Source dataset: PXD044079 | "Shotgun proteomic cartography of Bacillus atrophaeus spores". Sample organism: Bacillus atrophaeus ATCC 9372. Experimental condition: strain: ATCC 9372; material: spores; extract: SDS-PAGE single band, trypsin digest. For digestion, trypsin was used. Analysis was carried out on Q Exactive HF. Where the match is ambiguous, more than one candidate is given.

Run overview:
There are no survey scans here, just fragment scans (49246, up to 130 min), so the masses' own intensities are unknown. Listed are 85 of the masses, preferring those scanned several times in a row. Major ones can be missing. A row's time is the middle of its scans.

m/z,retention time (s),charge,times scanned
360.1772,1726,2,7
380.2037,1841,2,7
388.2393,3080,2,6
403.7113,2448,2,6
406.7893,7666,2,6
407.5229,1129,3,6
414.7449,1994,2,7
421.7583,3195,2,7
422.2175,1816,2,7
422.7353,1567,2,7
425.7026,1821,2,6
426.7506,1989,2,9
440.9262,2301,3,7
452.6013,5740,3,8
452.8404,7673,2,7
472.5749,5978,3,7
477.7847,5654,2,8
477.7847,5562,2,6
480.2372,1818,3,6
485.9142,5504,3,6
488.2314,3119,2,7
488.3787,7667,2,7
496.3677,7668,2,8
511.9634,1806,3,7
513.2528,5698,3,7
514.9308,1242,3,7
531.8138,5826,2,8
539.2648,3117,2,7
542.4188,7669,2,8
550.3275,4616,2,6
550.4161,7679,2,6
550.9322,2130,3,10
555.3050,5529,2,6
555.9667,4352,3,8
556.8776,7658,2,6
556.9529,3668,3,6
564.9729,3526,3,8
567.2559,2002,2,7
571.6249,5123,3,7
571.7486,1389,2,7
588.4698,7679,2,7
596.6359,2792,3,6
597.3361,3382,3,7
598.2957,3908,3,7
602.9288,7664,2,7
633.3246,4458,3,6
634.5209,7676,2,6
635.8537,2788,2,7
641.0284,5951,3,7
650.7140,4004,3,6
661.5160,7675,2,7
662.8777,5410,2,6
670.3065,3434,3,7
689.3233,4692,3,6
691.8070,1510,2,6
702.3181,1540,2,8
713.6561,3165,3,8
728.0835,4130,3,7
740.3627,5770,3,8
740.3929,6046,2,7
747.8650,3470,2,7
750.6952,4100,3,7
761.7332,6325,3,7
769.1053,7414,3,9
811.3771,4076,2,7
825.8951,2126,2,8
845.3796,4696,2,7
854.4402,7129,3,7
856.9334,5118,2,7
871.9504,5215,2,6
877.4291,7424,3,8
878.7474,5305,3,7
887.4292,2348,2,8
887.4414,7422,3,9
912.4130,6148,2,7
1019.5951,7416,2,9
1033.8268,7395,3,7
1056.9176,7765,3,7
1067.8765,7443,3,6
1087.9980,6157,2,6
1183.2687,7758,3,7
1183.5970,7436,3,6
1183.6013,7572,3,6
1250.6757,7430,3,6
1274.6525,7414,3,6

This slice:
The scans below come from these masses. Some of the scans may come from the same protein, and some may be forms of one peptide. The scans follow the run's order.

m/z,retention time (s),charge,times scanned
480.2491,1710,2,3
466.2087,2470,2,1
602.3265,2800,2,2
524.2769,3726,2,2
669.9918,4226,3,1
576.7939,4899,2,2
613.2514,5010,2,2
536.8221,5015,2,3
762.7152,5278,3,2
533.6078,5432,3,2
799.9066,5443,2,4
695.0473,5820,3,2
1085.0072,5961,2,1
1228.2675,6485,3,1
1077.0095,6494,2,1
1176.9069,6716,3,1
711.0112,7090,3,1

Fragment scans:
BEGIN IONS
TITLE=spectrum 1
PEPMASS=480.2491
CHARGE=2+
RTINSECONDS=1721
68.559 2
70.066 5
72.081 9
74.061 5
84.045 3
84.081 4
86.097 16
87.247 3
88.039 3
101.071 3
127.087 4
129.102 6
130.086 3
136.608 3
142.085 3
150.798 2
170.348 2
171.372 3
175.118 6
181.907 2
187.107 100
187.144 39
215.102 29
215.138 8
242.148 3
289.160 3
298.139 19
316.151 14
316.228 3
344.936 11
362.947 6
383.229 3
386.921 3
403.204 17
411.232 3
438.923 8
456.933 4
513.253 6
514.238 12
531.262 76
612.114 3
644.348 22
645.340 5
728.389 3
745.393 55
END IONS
Top hit: DVTIQNNR
Confidence in the match: 99%
Source protein: Uncharacterized protein (BATR1942_03655, A0ABM5LV06)
Fragment ions: 187.107 = a2 | 531.262 = y4 | 745.393 = y6 | 187.144 = internal TI-CO | 215.102 = b2 | 644.348 = y5 | 298.139 = b3-H2O | 403.204 = y3 | 86.097 = Imm-L/I | 316.151 = b3 | 514.238 = y4-NH3 | 72.081 = Imm-V | 215.138 = internal TI | 513.253 = y4-H2O | 175.118 = y1 | 74.061 = Imm-T | 101.071 = Imm-Q | 289.160 = y2 | 88.039 = a1 | 242.148 = internal IQ | 84.045 = Imm-Q-NH3

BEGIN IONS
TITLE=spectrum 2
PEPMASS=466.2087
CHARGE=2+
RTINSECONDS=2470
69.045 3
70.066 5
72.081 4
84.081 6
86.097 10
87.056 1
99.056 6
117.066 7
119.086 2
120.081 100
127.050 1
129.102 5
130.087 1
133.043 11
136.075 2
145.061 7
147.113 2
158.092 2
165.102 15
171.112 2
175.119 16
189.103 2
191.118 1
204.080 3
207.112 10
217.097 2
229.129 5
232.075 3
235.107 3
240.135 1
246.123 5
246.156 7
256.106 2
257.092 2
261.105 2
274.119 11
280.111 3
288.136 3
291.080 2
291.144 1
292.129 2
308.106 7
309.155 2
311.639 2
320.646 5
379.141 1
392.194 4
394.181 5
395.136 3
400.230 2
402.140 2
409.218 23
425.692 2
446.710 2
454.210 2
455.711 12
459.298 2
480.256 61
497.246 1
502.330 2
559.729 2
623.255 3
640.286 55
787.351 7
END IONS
Top hit: GSFC(cam)AYAR
Confidence in the match: 99%
Source protein: Amino acid transporter (BATR1942_20195, A0ABN3ZFV7)
Fragment ions: 120.081 = Imm-F | 480.256 = y4 | 640.286 = y5 | 409.218 = y3 | 175.119 = y1 | 133.043 = Imm-C(cam) | 274.119 = b3-H2O | 207.112 = internal SF-CO | 787.351 = y6 | 117.066 = a2 | 246.156 = y2 | 308.106 = internal FC(cam) | 145.061 = b2 | 320.646 = y5 2+ | 394.181 = y6 2+ | 229.129 = y2-NH3 | 392.194 = y3-NH3 | 232.075 = internal C(cam)A | 623.255 = y5-NH3 | 235.107 = internal SF | 395.136 = internal SFC(cam) | 204.080 = internal C(cam)A-CO | 280.111 = internal FC(cam)-CO | 136.075 = Imm-Y | 217.097 = internal SF-H2O | 158.092 = y1-NH3 | 292.129 = b3 | 379.141 = internal FC(cam)A | 127.050 = b2-H2O

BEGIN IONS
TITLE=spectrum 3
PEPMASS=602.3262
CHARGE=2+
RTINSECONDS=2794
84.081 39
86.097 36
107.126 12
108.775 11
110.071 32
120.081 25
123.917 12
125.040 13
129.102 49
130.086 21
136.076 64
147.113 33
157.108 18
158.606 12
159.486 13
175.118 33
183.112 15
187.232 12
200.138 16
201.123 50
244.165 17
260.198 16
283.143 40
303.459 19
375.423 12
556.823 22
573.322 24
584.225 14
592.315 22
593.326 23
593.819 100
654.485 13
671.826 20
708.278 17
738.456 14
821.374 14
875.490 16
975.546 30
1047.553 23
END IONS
Top hit: RILIAGNMC(cam)R
Confidence in the match: 99%
Source protein: Uncharacterized protein (BATR1942_03655, A0ABM5LV06)
Fragment ions: 593.819 = precursor-NH3 2+ | 86.097 = Imm-L/I | 175.118 = y1 | 593.326 = precursor-H2O 2+ | 1047.553 = y9 | 157.108 = y1-H2O | 708.278 = y6 | 821.374 = y7 | 738.456 = b7

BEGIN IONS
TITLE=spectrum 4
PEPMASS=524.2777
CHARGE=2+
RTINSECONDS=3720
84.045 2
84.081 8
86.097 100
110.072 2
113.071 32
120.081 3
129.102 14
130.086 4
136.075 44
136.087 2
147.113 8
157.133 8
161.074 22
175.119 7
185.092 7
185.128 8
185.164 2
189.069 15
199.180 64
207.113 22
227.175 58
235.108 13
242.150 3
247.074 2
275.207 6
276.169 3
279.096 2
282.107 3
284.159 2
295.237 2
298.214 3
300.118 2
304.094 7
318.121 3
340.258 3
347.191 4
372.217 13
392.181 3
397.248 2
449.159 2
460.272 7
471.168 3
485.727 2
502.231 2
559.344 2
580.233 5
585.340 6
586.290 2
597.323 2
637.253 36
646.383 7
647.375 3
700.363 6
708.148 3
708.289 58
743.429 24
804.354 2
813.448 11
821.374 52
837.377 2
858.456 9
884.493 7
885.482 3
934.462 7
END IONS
Relative to scan 3, the neutral mass is about 156.10 Da lighter. Shared peaks include that scan's y1, y6 and y7.
Top hit: ILIAGNMC(cam)R
Confidence in the match: 99%
Source protein: Uncharacterized protein (BATR1942_03655, A0ABM5LV06)
Fragment ions: 86.097 = Imm-L/I | 199.180 = a2 | 708.289 = y6 | 227.175 = b2 | 821.374 = y7 | 637.253 = y5 | 185.128 = internal IA | 157.133 = internal IA-CO | 934.462 = y8 | 175.119 = y1 | 580.233 = y4 | 340.258 = b3 | 242.150 = internal IAG | 298.214 = internal LIA | 282.107 = y4-NH3 2+ | 318.121 = y2-NH3 | 804.354 = y7-NH3 | 449.159 = y3-NH3
Likely co-fragmented peptide: GMDPSVLAEK, 2+, precursor 523.76. Ions: 147.113 = y1 | 189.069 = b2 | 304.094 = b3 | 347.191 = y3 | 460.272 = y4 | 559.344 = y5 | 743.429 = y7 | 858.456 = y8

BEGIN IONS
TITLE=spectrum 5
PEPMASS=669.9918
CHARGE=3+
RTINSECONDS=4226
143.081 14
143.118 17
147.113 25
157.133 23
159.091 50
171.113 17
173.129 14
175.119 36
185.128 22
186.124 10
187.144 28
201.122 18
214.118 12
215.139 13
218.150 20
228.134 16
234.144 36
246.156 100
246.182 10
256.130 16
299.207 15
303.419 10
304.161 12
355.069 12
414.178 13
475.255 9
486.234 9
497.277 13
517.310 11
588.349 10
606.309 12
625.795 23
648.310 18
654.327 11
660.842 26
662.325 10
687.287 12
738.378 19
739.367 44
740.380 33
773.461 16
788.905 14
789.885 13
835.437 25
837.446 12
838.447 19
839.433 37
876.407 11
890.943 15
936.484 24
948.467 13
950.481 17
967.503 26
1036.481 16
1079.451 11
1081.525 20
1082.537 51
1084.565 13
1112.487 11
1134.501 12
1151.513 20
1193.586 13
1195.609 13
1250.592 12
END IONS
Top hit: GSWTVGGIVDNSADSKTDAK
Confidence in the match: 90%
Source protein: Uncharacterized protein (BATR1942_03655, A0ABM5LV06)
Fragment ions: 159.091 = Imm-W | 739.367 = y15 2+ | 839.433 = y17 2+ | 740.380 = b8-H2O | 147.113 = y1 | 625.795 = y12 2+ | 218.150 = y2 | 1151.513 = y11 | 201.122 = y2-NH3 | 1036.481 = y10 | 228.134 = internal GGI | 788.905 = y16 2+ | 414.178 = b4-H2O | 1134.501 = y11-NH3 | 1250.592 = y12 | 214.118 = internal VGG

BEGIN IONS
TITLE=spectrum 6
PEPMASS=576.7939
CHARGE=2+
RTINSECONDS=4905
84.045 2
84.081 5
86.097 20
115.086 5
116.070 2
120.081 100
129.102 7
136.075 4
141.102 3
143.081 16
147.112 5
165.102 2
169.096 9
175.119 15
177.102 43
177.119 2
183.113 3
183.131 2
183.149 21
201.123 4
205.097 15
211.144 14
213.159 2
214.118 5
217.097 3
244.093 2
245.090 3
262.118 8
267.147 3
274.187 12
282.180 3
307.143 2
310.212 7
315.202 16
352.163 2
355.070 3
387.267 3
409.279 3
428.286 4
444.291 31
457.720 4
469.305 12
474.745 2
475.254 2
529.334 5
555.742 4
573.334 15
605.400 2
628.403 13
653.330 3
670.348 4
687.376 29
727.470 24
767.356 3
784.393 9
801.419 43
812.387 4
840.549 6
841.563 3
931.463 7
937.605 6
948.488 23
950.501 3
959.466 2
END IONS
Top hit: GFFNNEGIVR
Confidence in the match: 99%
Source protein: Uncharacterized protein (BATR1942_03655, A0ABM5LV06)
Fragment ions: 120.081 = Imm-F | 801.419 = y7 | 177.102 = a2 | 444.291 = y4 | 687.376 = y6 | 948.488 = y8 | 86.097 = Imm-L/I | 175.119 = y1 | 205.097 = b2 | 573.334 = y5 | 274.187 = y2 | 784.393 = y7-NH3 | 262.118 = internal FN | 931.463 = y8-NH3 | 670.348 = y6-NH3 | 387.267 = y3 | 244.093 = internal NE | 352.163 = b3 | 213.159 = internal IV | 474.745 = y8 2+ | 84.045 = Imm-E-H2O

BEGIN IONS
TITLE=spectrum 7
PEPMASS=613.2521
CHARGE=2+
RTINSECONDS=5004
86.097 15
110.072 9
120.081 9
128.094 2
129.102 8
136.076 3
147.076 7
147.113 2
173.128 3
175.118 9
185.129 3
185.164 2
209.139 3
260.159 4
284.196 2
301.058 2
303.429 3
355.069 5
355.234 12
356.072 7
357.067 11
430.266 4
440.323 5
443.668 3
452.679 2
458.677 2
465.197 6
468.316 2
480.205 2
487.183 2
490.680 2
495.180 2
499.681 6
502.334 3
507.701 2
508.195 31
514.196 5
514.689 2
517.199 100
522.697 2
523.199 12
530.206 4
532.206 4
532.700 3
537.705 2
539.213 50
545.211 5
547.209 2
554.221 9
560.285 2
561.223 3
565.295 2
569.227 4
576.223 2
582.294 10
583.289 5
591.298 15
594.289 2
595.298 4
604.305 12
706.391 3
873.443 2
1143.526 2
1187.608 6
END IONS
Top hit: no reliable match

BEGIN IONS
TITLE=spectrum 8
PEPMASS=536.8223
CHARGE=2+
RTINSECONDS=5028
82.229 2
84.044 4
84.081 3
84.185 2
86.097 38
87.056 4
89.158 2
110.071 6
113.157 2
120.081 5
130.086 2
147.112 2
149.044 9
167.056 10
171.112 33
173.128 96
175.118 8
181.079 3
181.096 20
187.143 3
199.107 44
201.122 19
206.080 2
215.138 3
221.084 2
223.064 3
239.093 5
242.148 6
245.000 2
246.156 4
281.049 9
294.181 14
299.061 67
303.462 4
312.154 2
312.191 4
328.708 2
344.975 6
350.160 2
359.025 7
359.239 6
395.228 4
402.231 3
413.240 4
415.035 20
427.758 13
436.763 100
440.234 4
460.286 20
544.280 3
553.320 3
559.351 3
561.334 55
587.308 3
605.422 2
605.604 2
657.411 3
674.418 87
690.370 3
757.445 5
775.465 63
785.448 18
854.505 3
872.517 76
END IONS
Top hit: SIPTLTTLAR
Confidence in the match: 99%
Source protein: Uncharacterized protein (BATR1942_03655, A0ABM5LV06)
Fragment ions: 436.763 = y8 2+ | 173.128 = a2 | 674.418 = y6 | 872.517 = y8 | 775.465 = y7 | 561.334 = y5 | 199.107 = internal PT | 86.097 = Imm-L/I | 171.112 = internal PT-CO | 460.286 = y4 | 181.096 = internal PT-H2O | 201.122 = b2 | 294.181 = internal IPT-H2O | 427.758 = y8-H2O 2+ | 175.118 = y1 | 359.239 = y3 | 246.156 = y2 | 413.240 = internal PTLT | 312.191 = internal IPT | 187.143 = internal TL-CO | 215.138 = internal TL | 854.505 = y8-H2O | 328.708 = y6-H2O 2+

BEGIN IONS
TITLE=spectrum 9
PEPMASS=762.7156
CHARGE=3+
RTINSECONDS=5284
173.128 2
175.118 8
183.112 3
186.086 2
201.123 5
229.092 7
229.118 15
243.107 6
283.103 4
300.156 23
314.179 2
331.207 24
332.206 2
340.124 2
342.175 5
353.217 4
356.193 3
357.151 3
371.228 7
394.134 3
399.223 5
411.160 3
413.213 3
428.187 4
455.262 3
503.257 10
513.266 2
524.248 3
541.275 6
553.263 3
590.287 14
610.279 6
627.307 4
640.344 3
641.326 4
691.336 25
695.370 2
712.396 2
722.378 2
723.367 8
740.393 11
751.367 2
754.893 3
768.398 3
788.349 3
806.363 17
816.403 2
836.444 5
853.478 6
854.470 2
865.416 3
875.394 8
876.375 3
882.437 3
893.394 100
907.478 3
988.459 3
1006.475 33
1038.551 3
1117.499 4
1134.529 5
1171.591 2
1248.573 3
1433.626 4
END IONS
Top hit: LDAVNGGIIANNQISDTSGDGVR
Confidence in the match: 99%
Source protein: Uncharacterized protein (BATR1942_03655, A0ABM5LV06)
Fragment ions: 893.394 = y9 | 1006.475 = y10 | 691.336 = y7 | 331.207 = y3 | 300.156 = b3 | 806.363 = y8 | 229.118 = b2 | 590.287 = y6 | 740.393 = b8 | 503.257 = y5 | 723.367 = b8-NH3 | 175.118 = y1 | 371.228 = a4 | 229.092 = internal NN | 243.107 = internal NQ | 610.279 = b7-NH3 | 853.478 = b9 | 1134.529 = y11 | 836.444 = b9-NH3 | 201.123 = a2 | 399.223 = b4 | 342.175 = internal AVNG | 1117.499 = y11-NH3 | 428.187 = internal ANNQ | 627.307 = b7 | 1038.551 = b11 | 988.459 = y10-H2O | 876.375 = y9-NH3 | 413.213 = internal IANN | 1248.573 = y12 | 788.349 = y8-H2O | 357.151 = internal NNQ | 356.193 = internal NQI | 553.263 = b6-NH3 | 907.478 = b10-NH3 | 314.179 = y3-NH3 | 513.266 = b5 | 712.396 = a8 | 186.086 = internal AN | 722.378 = b8-H2O

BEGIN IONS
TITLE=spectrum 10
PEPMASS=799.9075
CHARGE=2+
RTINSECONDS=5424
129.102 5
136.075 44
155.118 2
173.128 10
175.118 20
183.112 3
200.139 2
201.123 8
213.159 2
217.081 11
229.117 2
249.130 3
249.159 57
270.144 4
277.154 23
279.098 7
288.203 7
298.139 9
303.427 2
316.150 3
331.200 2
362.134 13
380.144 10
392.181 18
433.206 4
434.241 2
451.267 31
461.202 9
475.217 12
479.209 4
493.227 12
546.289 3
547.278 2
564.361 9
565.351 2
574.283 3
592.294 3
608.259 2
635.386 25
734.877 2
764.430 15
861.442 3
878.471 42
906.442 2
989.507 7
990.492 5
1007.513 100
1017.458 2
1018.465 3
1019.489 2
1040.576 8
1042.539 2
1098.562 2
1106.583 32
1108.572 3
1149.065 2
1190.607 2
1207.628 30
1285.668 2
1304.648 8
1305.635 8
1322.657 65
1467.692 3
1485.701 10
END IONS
Top hit: IYDTVENEAIYIR
Confidence in the match: 99%
Source protein: Uncharacterized protein (BATR1942_03655, A0ABM5LV06)
Fragment ions: 1007.513 = y8 | 1322.657 = y11 | 249.159 = a2 | 136.075 = Imm-Y | 878.471 = y7 | 1106.583 = y9 | 451.267 = y3 | 1207.628 = y10 | 635.386 = y5 | 277.154 = b2 | 175.118 = y1 | 392.181 = b3 | 764.430 = y6 | 362.134 = internal YDT-H2O | 475.217 = b4-H2O | 493.227 = b4 | 217.081 = internal DT | 380.144 = internal YDT | 173.128 = internal TV-CO | 298.139 = internal DTV-H2O | 1305.635 = y11-NH3 | 201.123 = internal TV | 1304.648 = y11-H2O | 279.098 = internal YD | 288.203 = y2 | 989.507 = y8-H2O | 990.492 = y8-NH3 | 479.209 = internal YDTV | 316.150 = internal DTV | 574.283 = b5-H2O | 592.294 = b5 | 861.442 = y7-NH3 | 183.112 = internal TV-H2O | 1190.607 = y10-NH3 | 229.117 = internal VE | 434.241 = y3-NH3 | 1017.458 = b9-H2O

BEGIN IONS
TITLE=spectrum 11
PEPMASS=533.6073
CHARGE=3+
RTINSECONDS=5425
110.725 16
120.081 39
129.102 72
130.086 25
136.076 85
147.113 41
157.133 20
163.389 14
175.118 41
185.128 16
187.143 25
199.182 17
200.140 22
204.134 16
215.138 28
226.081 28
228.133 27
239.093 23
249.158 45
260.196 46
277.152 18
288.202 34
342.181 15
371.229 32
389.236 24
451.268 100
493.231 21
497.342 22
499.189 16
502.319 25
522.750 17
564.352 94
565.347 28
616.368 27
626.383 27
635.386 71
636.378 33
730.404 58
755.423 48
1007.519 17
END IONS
Same neutral mass as scan 10, at another charge and at about the same time. Shared peaks include scan 10's b2, b4, y1, y2, y3, y5 and y8.
Top hit: IYDTVENEAIYIR
Confidence in the match: 99%
Source protein: Uncharacterized protein (BATR1942_03655, A0ABM5LV06)
Fragment ions: 451.268 = y3 | 564.352 = y4 | 136.076 = Imm-Y | 635.386 = y5 | 249.158 = a2 | 175.118 = y1 | 288.202 = y2 | 493.231 = b4 | 277.152 = b2 | 1007.519 = y8
Likely co-fragmented peptide: AKIALEELNNIELK, 3+, precursor 533.31. Ions: 147.113 = y1 | 200.140 = b2 | 260.196 = y2 | 497.342 = b5 | 616.368 = y5 | 626.383 = b6 | 730.404 = y6

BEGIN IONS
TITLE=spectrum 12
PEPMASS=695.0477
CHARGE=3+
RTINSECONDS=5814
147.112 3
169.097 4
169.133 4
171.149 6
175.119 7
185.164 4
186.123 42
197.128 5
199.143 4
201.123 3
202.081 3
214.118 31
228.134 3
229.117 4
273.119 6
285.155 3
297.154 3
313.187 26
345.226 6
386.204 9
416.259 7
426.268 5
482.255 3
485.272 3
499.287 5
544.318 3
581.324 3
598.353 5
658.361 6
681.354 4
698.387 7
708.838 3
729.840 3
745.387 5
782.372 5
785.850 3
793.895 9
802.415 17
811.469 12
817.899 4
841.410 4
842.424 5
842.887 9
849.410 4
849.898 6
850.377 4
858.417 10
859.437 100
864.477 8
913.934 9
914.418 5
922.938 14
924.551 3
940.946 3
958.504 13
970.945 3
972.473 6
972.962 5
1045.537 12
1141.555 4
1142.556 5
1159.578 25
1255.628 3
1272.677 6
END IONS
Top hit: NVVITGNIINSVGGSNQAGIR
Confidence in the match: 99%
Source protein: Uncharacterized protein (BATR1942_03655, A0ABM5LV06)
Fragment ions: 859.437 = y9 | 186.123 = a2 | 214.118 = b2 | 313.187 = b3 | 1159.578 = y12 | 802.415 = y8 | 958.504 = y10 | 811.469 = b8 | 1045.537 = y11 | 386.204 = internal ITGN | 175.119 = y1 | 416.259 = y4 | 698.387 = b7 | 171.149 = internal VV-CO | 273.119 = internal TGN | 345.226 = y3 | 658.361 = y6 | 745.387 = y7 | 1142.556 = y12-NH3 | 426.268 = b4 | 681.354 = b7-NH3 | 199.143 = internal VV | 544.318 = y5 | 1255.628 = y13-NH3 | 924.551 = b9 | 228.134 = internal NI | 285.155 = internal GNI | 202.081 = internal NS

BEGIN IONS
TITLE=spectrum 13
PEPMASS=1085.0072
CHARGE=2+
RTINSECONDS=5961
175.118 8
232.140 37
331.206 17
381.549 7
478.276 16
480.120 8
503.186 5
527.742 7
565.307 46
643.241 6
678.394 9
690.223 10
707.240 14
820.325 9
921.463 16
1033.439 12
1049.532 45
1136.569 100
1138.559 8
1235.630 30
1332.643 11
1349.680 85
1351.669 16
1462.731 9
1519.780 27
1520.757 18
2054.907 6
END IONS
Top hit: LNDC(cam)M(ox)GINVSGANEISFVGR
Confidence in the match: 99%
Source protein: Uncharacterized protein (BATR1942_03655, A0ABM5LV06)
Fragment ions: 1136.569 = y11 | 1349.680 = y13 | 565.307 = y5 | 1049.532 = y10 | 232.140 = y2 | 1235.630 = y12 | 1519.780 = y15 | 331.206 = y3 | 921.463 = y8 | 478.276 = y4 | 707.240 = b6 | 1033.439 = b9 | 1332.643 = y13-NH3 | 690.223 = b6-NH3 | 678.394 = y6 | 820.325 = b7 | 175.118 = y1 | 480.120 = internal DC(cam)M(ox)G | 503.186 = b4

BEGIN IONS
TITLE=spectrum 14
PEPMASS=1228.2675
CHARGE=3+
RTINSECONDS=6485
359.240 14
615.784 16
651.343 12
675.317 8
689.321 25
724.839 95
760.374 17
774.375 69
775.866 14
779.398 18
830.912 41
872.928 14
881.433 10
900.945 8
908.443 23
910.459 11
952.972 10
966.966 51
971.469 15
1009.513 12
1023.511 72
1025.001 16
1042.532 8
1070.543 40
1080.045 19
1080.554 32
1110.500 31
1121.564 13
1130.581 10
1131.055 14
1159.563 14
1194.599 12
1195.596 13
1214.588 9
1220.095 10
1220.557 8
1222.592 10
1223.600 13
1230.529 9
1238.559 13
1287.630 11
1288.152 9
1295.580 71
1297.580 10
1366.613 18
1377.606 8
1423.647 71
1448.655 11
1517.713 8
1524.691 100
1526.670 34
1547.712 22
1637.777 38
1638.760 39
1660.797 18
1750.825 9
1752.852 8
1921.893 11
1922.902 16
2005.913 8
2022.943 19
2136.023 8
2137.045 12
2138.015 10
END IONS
Top hit: RYGIEQSHVC(cam)FAVITGNLITGAGQSDEGAYEAIR
Confidence in the match: 99%
Source protein: Uncharacterized protein (BATR1942_03655, A0ABM5LV06)
Fragment ions: 1524.691 = y15 | 724.839 = b12 2+ | 1023.511 = b18 2+ | 1423.647 = y14 | 1295.580 = y12 | 774.375 = b13 2+ | 966.966 = b17 2+ | 830.912 = b14 2+ | 1070.543 = b9 | 1637.777 = y16 | 1080.554 = b19 2+ isotope | 1110.500 = y10 | 689.321 = b11 2+ | 908.443 = y8 | 1547.712 = b13 | 1080.045 = b19 2+ | 2022.943 = y20 | 1660.797 = b14 | 779.398 = y7 | 1366.613 = y13 | 615.784 = b10 2+ | 1922.902 = y19 isotope | 971.469 = b8 | 359.240 = y3 | 872.928 = b15-NH3 2+ | 1238.559 = y11 | 1121.564 = b20-H2O 2+ | 1194.599 = b22 2+ | 651.343 = y5 | 1448.655 = b12 | 1921.893 = y19 | 881.433 = b15 2+ | 1222.592 = precursor-NH3 3+ | 1130.581 = b20 2+ | 1750.825 = y17 | 1214.588 = b23-NH3 2+ | 2005.913 = y20-NH3 | 1042.532 = a9 | 1377.606 = b11 | 1220.557 = y11-H2O | 2136.023 = y21 | 900.945 = b16-H2O 2+

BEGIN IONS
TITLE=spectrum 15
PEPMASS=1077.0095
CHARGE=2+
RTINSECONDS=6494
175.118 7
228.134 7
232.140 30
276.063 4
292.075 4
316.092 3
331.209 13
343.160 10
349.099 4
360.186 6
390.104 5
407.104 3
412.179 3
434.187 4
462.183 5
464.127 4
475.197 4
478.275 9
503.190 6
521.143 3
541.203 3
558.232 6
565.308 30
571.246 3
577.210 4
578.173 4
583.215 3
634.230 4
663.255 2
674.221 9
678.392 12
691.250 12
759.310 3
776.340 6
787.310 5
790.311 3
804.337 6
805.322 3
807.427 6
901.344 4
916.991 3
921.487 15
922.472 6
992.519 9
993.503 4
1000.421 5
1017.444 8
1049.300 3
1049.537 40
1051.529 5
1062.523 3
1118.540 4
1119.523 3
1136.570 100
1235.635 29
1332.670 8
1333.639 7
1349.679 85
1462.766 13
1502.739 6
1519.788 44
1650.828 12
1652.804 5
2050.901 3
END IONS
Relative to scan 13, this peptide measures about 16.00 Da lighter. The peaks in common include that scan's y4, y5, y6, y10, y11, y12, y13 and y15. Shifted by that mass: that scan's b6 to 691.250, b7 to 804.337, b9 to 1017.444.
Top hit: LNDC(cam)MGINVSGANEISFVGR
Confidence in the match: 99%
Source protein: Uncharacterized protein (BATR1942_03655, A0ABM5LV06)
Fragment ions: 1136.570 = y11 | 1349.679 = y13 | 1519.788 = y15 | 1049.537 = y10 | 565.308 = y5 | 232.140 = y2 | 1235.635 = y12 | 921.487 = y8 | 331.209 = y3 | 1462.766 = y14 | 678.392 = y6 | 1650.828 = y16 | 691.250 = b6 | 343.160 = b3 | 992.519 = y9 | 478.275 = y4 | 674.221 = b6-NH3 | 1017.444 = b9 | 175.118 = y1 | 228.134 = b2 | 503.190 = b4 | 776.340 = a7 | 804.337 = b7 | 807.427 = y7 | 787.310 = b7-NH3 | 1000.421 = b9-NH3 | 390.104 = internal NDC(cam) | 462.183 = internal C(cam)MGI | 349.099 = internal C(cam)MG | 292.075 = internal C(cam)M | 475.197 = a4 | 276.063 = internal DC(cam) | 901.344 = b8-NH3 | 464.127 = internal DC(cam)MG | 634.230 = b5 | 407.104 = internal DC(cam)M | 663.255 = a6

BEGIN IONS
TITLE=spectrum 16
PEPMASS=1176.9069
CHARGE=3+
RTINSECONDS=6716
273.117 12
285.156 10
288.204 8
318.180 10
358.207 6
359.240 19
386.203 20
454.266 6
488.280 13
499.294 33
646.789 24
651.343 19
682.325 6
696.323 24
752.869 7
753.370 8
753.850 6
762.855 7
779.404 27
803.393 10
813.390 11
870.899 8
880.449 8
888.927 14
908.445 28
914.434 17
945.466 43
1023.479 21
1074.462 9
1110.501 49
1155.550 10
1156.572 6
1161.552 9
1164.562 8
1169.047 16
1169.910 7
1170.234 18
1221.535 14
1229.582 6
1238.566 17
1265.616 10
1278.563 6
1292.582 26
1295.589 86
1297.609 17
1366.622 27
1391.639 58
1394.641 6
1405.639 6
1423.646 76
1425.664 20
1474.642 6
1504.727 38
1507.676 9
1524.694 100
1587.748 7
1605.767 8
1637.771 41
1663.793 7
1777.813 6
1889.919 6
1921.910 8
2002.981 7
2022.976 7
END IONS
Top hit: YGIEQSHVC(cam)FAVITGNLITGAGQSDEGAYEAIR selected as M+2
Confidence in the match: 99%
Source protein: Uncharacterized protein (BATR1942_03655, A0ABM5LV06)
Fragment ions: 1524.694 = y15 | 1295.589 = y12 | 1423.646 = y14 | 1391.639 = b12 | 1110.501 = y10 | 945.466 = b17 2+ | 1637.771 = y16 | 1504.727 = b13 | 908.445 = y8 | 779.404 = y7 | 1366.622 = y13 | 1292.582 = b11 | 646.789 = b11 2+ | 696.323 = b12 2+ | 1023.479 = y9 | 386.203 = internal ITGN | 359.240 = y3 | 651.343 = y5 | 1170.234 = precursor-H2O 3+ | 1238.566 = y11 | 914.434 = b8 | 888.927 = b16 2+ | 1221.535 = b10 | 488.280 = y4 | 273.117 = internal TGN | 803.393 = b14 2+ | 285.156 = internal GNL | 318.180 = internal FAV | 1074.462 = b9 | 1507.676 = y15-NH3 | 288.204 = y2 | 753.370 = b13 2+ isotope | 1605.767 = b14 | 1921.910 = y19 | 752.869 = b13 2+ | 1587.748 = b14-H2O | 762.855 = y15 2+ | 2002.981 = b18 | 2022.976 = y20 | 1394.641 = b27-NH3 2+ | 1278.563 = y12-NH3 | 1889.919 = b17 | 1405.639 = y14-H2O | 753.850 = y15-H2O 2+

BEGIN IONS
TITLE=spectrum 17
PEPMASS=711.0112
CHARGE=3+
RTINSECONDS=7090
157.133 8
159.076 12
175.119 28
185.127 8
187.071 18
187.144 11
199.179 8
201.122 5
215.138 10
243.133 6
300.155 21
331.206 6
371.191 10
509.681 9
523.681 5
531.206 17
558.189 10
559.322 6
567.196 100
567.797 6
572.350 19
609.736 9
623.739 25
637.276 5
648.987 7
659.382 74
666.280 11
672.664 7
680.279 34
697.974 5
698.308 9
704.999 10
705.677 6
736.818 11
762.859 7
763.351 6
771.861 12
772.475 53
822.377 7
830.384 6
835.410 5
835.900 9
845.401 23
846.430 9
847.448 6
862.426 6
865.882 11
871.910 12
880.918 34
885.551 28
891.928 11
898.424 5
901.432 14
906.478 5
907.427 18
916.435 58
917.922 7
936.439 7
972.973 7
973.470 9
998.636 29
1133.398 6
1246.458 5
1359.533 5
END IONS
Top hit: DAIAAFGSC(cam)SDLLISGNLIR, carrying a calcium ion in place of two protons (+37.947 Da) at an undetermined site
Confidence in the match: 90%
Source protein: Uncharacterized protein (BATR1942_03655, A0ABM5LV06)
Fragment ions: 659.382 = y6 | 916.435 = y17 2+ | 772.475 = y7 | 880.918 = y16 2+ | 998.636 = y9 | 885.551 = y8 | 175.119 = y1 | 845.401 = y15 2+ | 300.155 = b3 | 572.350 = y5 | 907.427 = y17-H2O 2+ | 187.071 = b2 | 159.076 = a2 | 871.910 = y16-H2O 2+ | 771.861 = y14 2+ | 371.191 = b4 | 704.999 = precursor-H2O 3+ | 973.470 = y18 2+ isotope | 185.127 = internal AI | 157.133 = internal AI-CO | 648.987 = y18 3+ | 672.664 = y19 3+ | 762.859 = y14-H2O 2+ | 972.973 = y18 2+ | 1133.398 = b11 | 763.351 = y14-NH3 2+ | 567.797 = y10-NH3 2+ | 201.122 = internal IS | 1246.458 = b12

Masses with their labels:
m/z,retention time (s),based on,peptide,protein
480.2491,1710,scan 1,DVTIQNNR,Uncharacterized protein (A0ABM5LV06)
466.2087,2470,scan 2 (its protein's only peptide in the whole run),GSFC(cam)AYAR,Amino acid transporter (A0ABN3ZFV7) (rests on one peptide)
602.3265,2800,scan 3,RILIAGNMC(cam)R,Uncharacterized protein (A0ABM5LV06)
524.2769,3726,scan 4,ILIAGNMC(cam)R,Uncharacterized protein (A0ABM5LV06)
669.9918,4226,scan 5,GSWTVGGIVDNSADSKTDAK,Uncharacterized protein (A0ABM5LV06)
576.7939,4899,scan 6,GFFNNEGIVR,Uncharacterized protein (A0ABM5LV06)
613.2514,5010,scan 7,unassigned,-
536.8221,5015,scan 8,SIPTLTTLAR,Uncharacterized protein (A0ABM5LV06)
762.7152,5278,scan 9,LDAVNGGIIANNQISDTSGDGVR,Uncharacterized protein (A0ABM5LV06)
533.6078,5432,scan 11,IYDTVENEAIYIR,Uncharacterized protein (A0ABM5LV06)
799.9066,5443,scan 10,IYDTVENEAIYIR,Uncharacterized protein (A0ABM5LV06)
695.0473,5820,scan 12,NVVITGNIINSVGGSNQAGIR,Uncharacterized protein (A0ABM5LV06)
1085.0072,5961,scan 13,LNDC(cam)M(ox)GINVSGANEISFVGR,Uncharacterized protein (A0ABM5LV06)
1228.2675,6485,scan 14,RYGIEQSHVC(cam)FAVITGNLITGAGQSDEGAYEAIR,Uncharacterized protein (A0ABM5LV06)
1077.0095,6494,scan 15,LNDC(cam)MGINVSGANEISFVGR,Uncharacterized protein (A0ABM5LV06)
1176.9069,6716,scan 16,YGIEQSHVC(cam)FAVITGNLITGAGQSDEGAYEAIR selected as M+2,Uncharacterized protein (A0ABM5LV06)
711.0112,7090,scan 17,"DAIAAFGSC(cam)SDLLISGNLIR plus a calcium ion in place of two protons (+37.947 Da), site not determined",Uncharacterized protein (A0ABM5LV06)

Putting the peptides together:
- Scans 1, 3, 4, 5, 6, 8, 9, 10, 11, 12, 13, 14, 15, 16 and 17: 13 peptides of Uncharacterized protein (BATR1942_03655, A0ABM5LV06). These scans cover residues 416-530, 534-567, 574-593 and 614-633 of its 636 residues.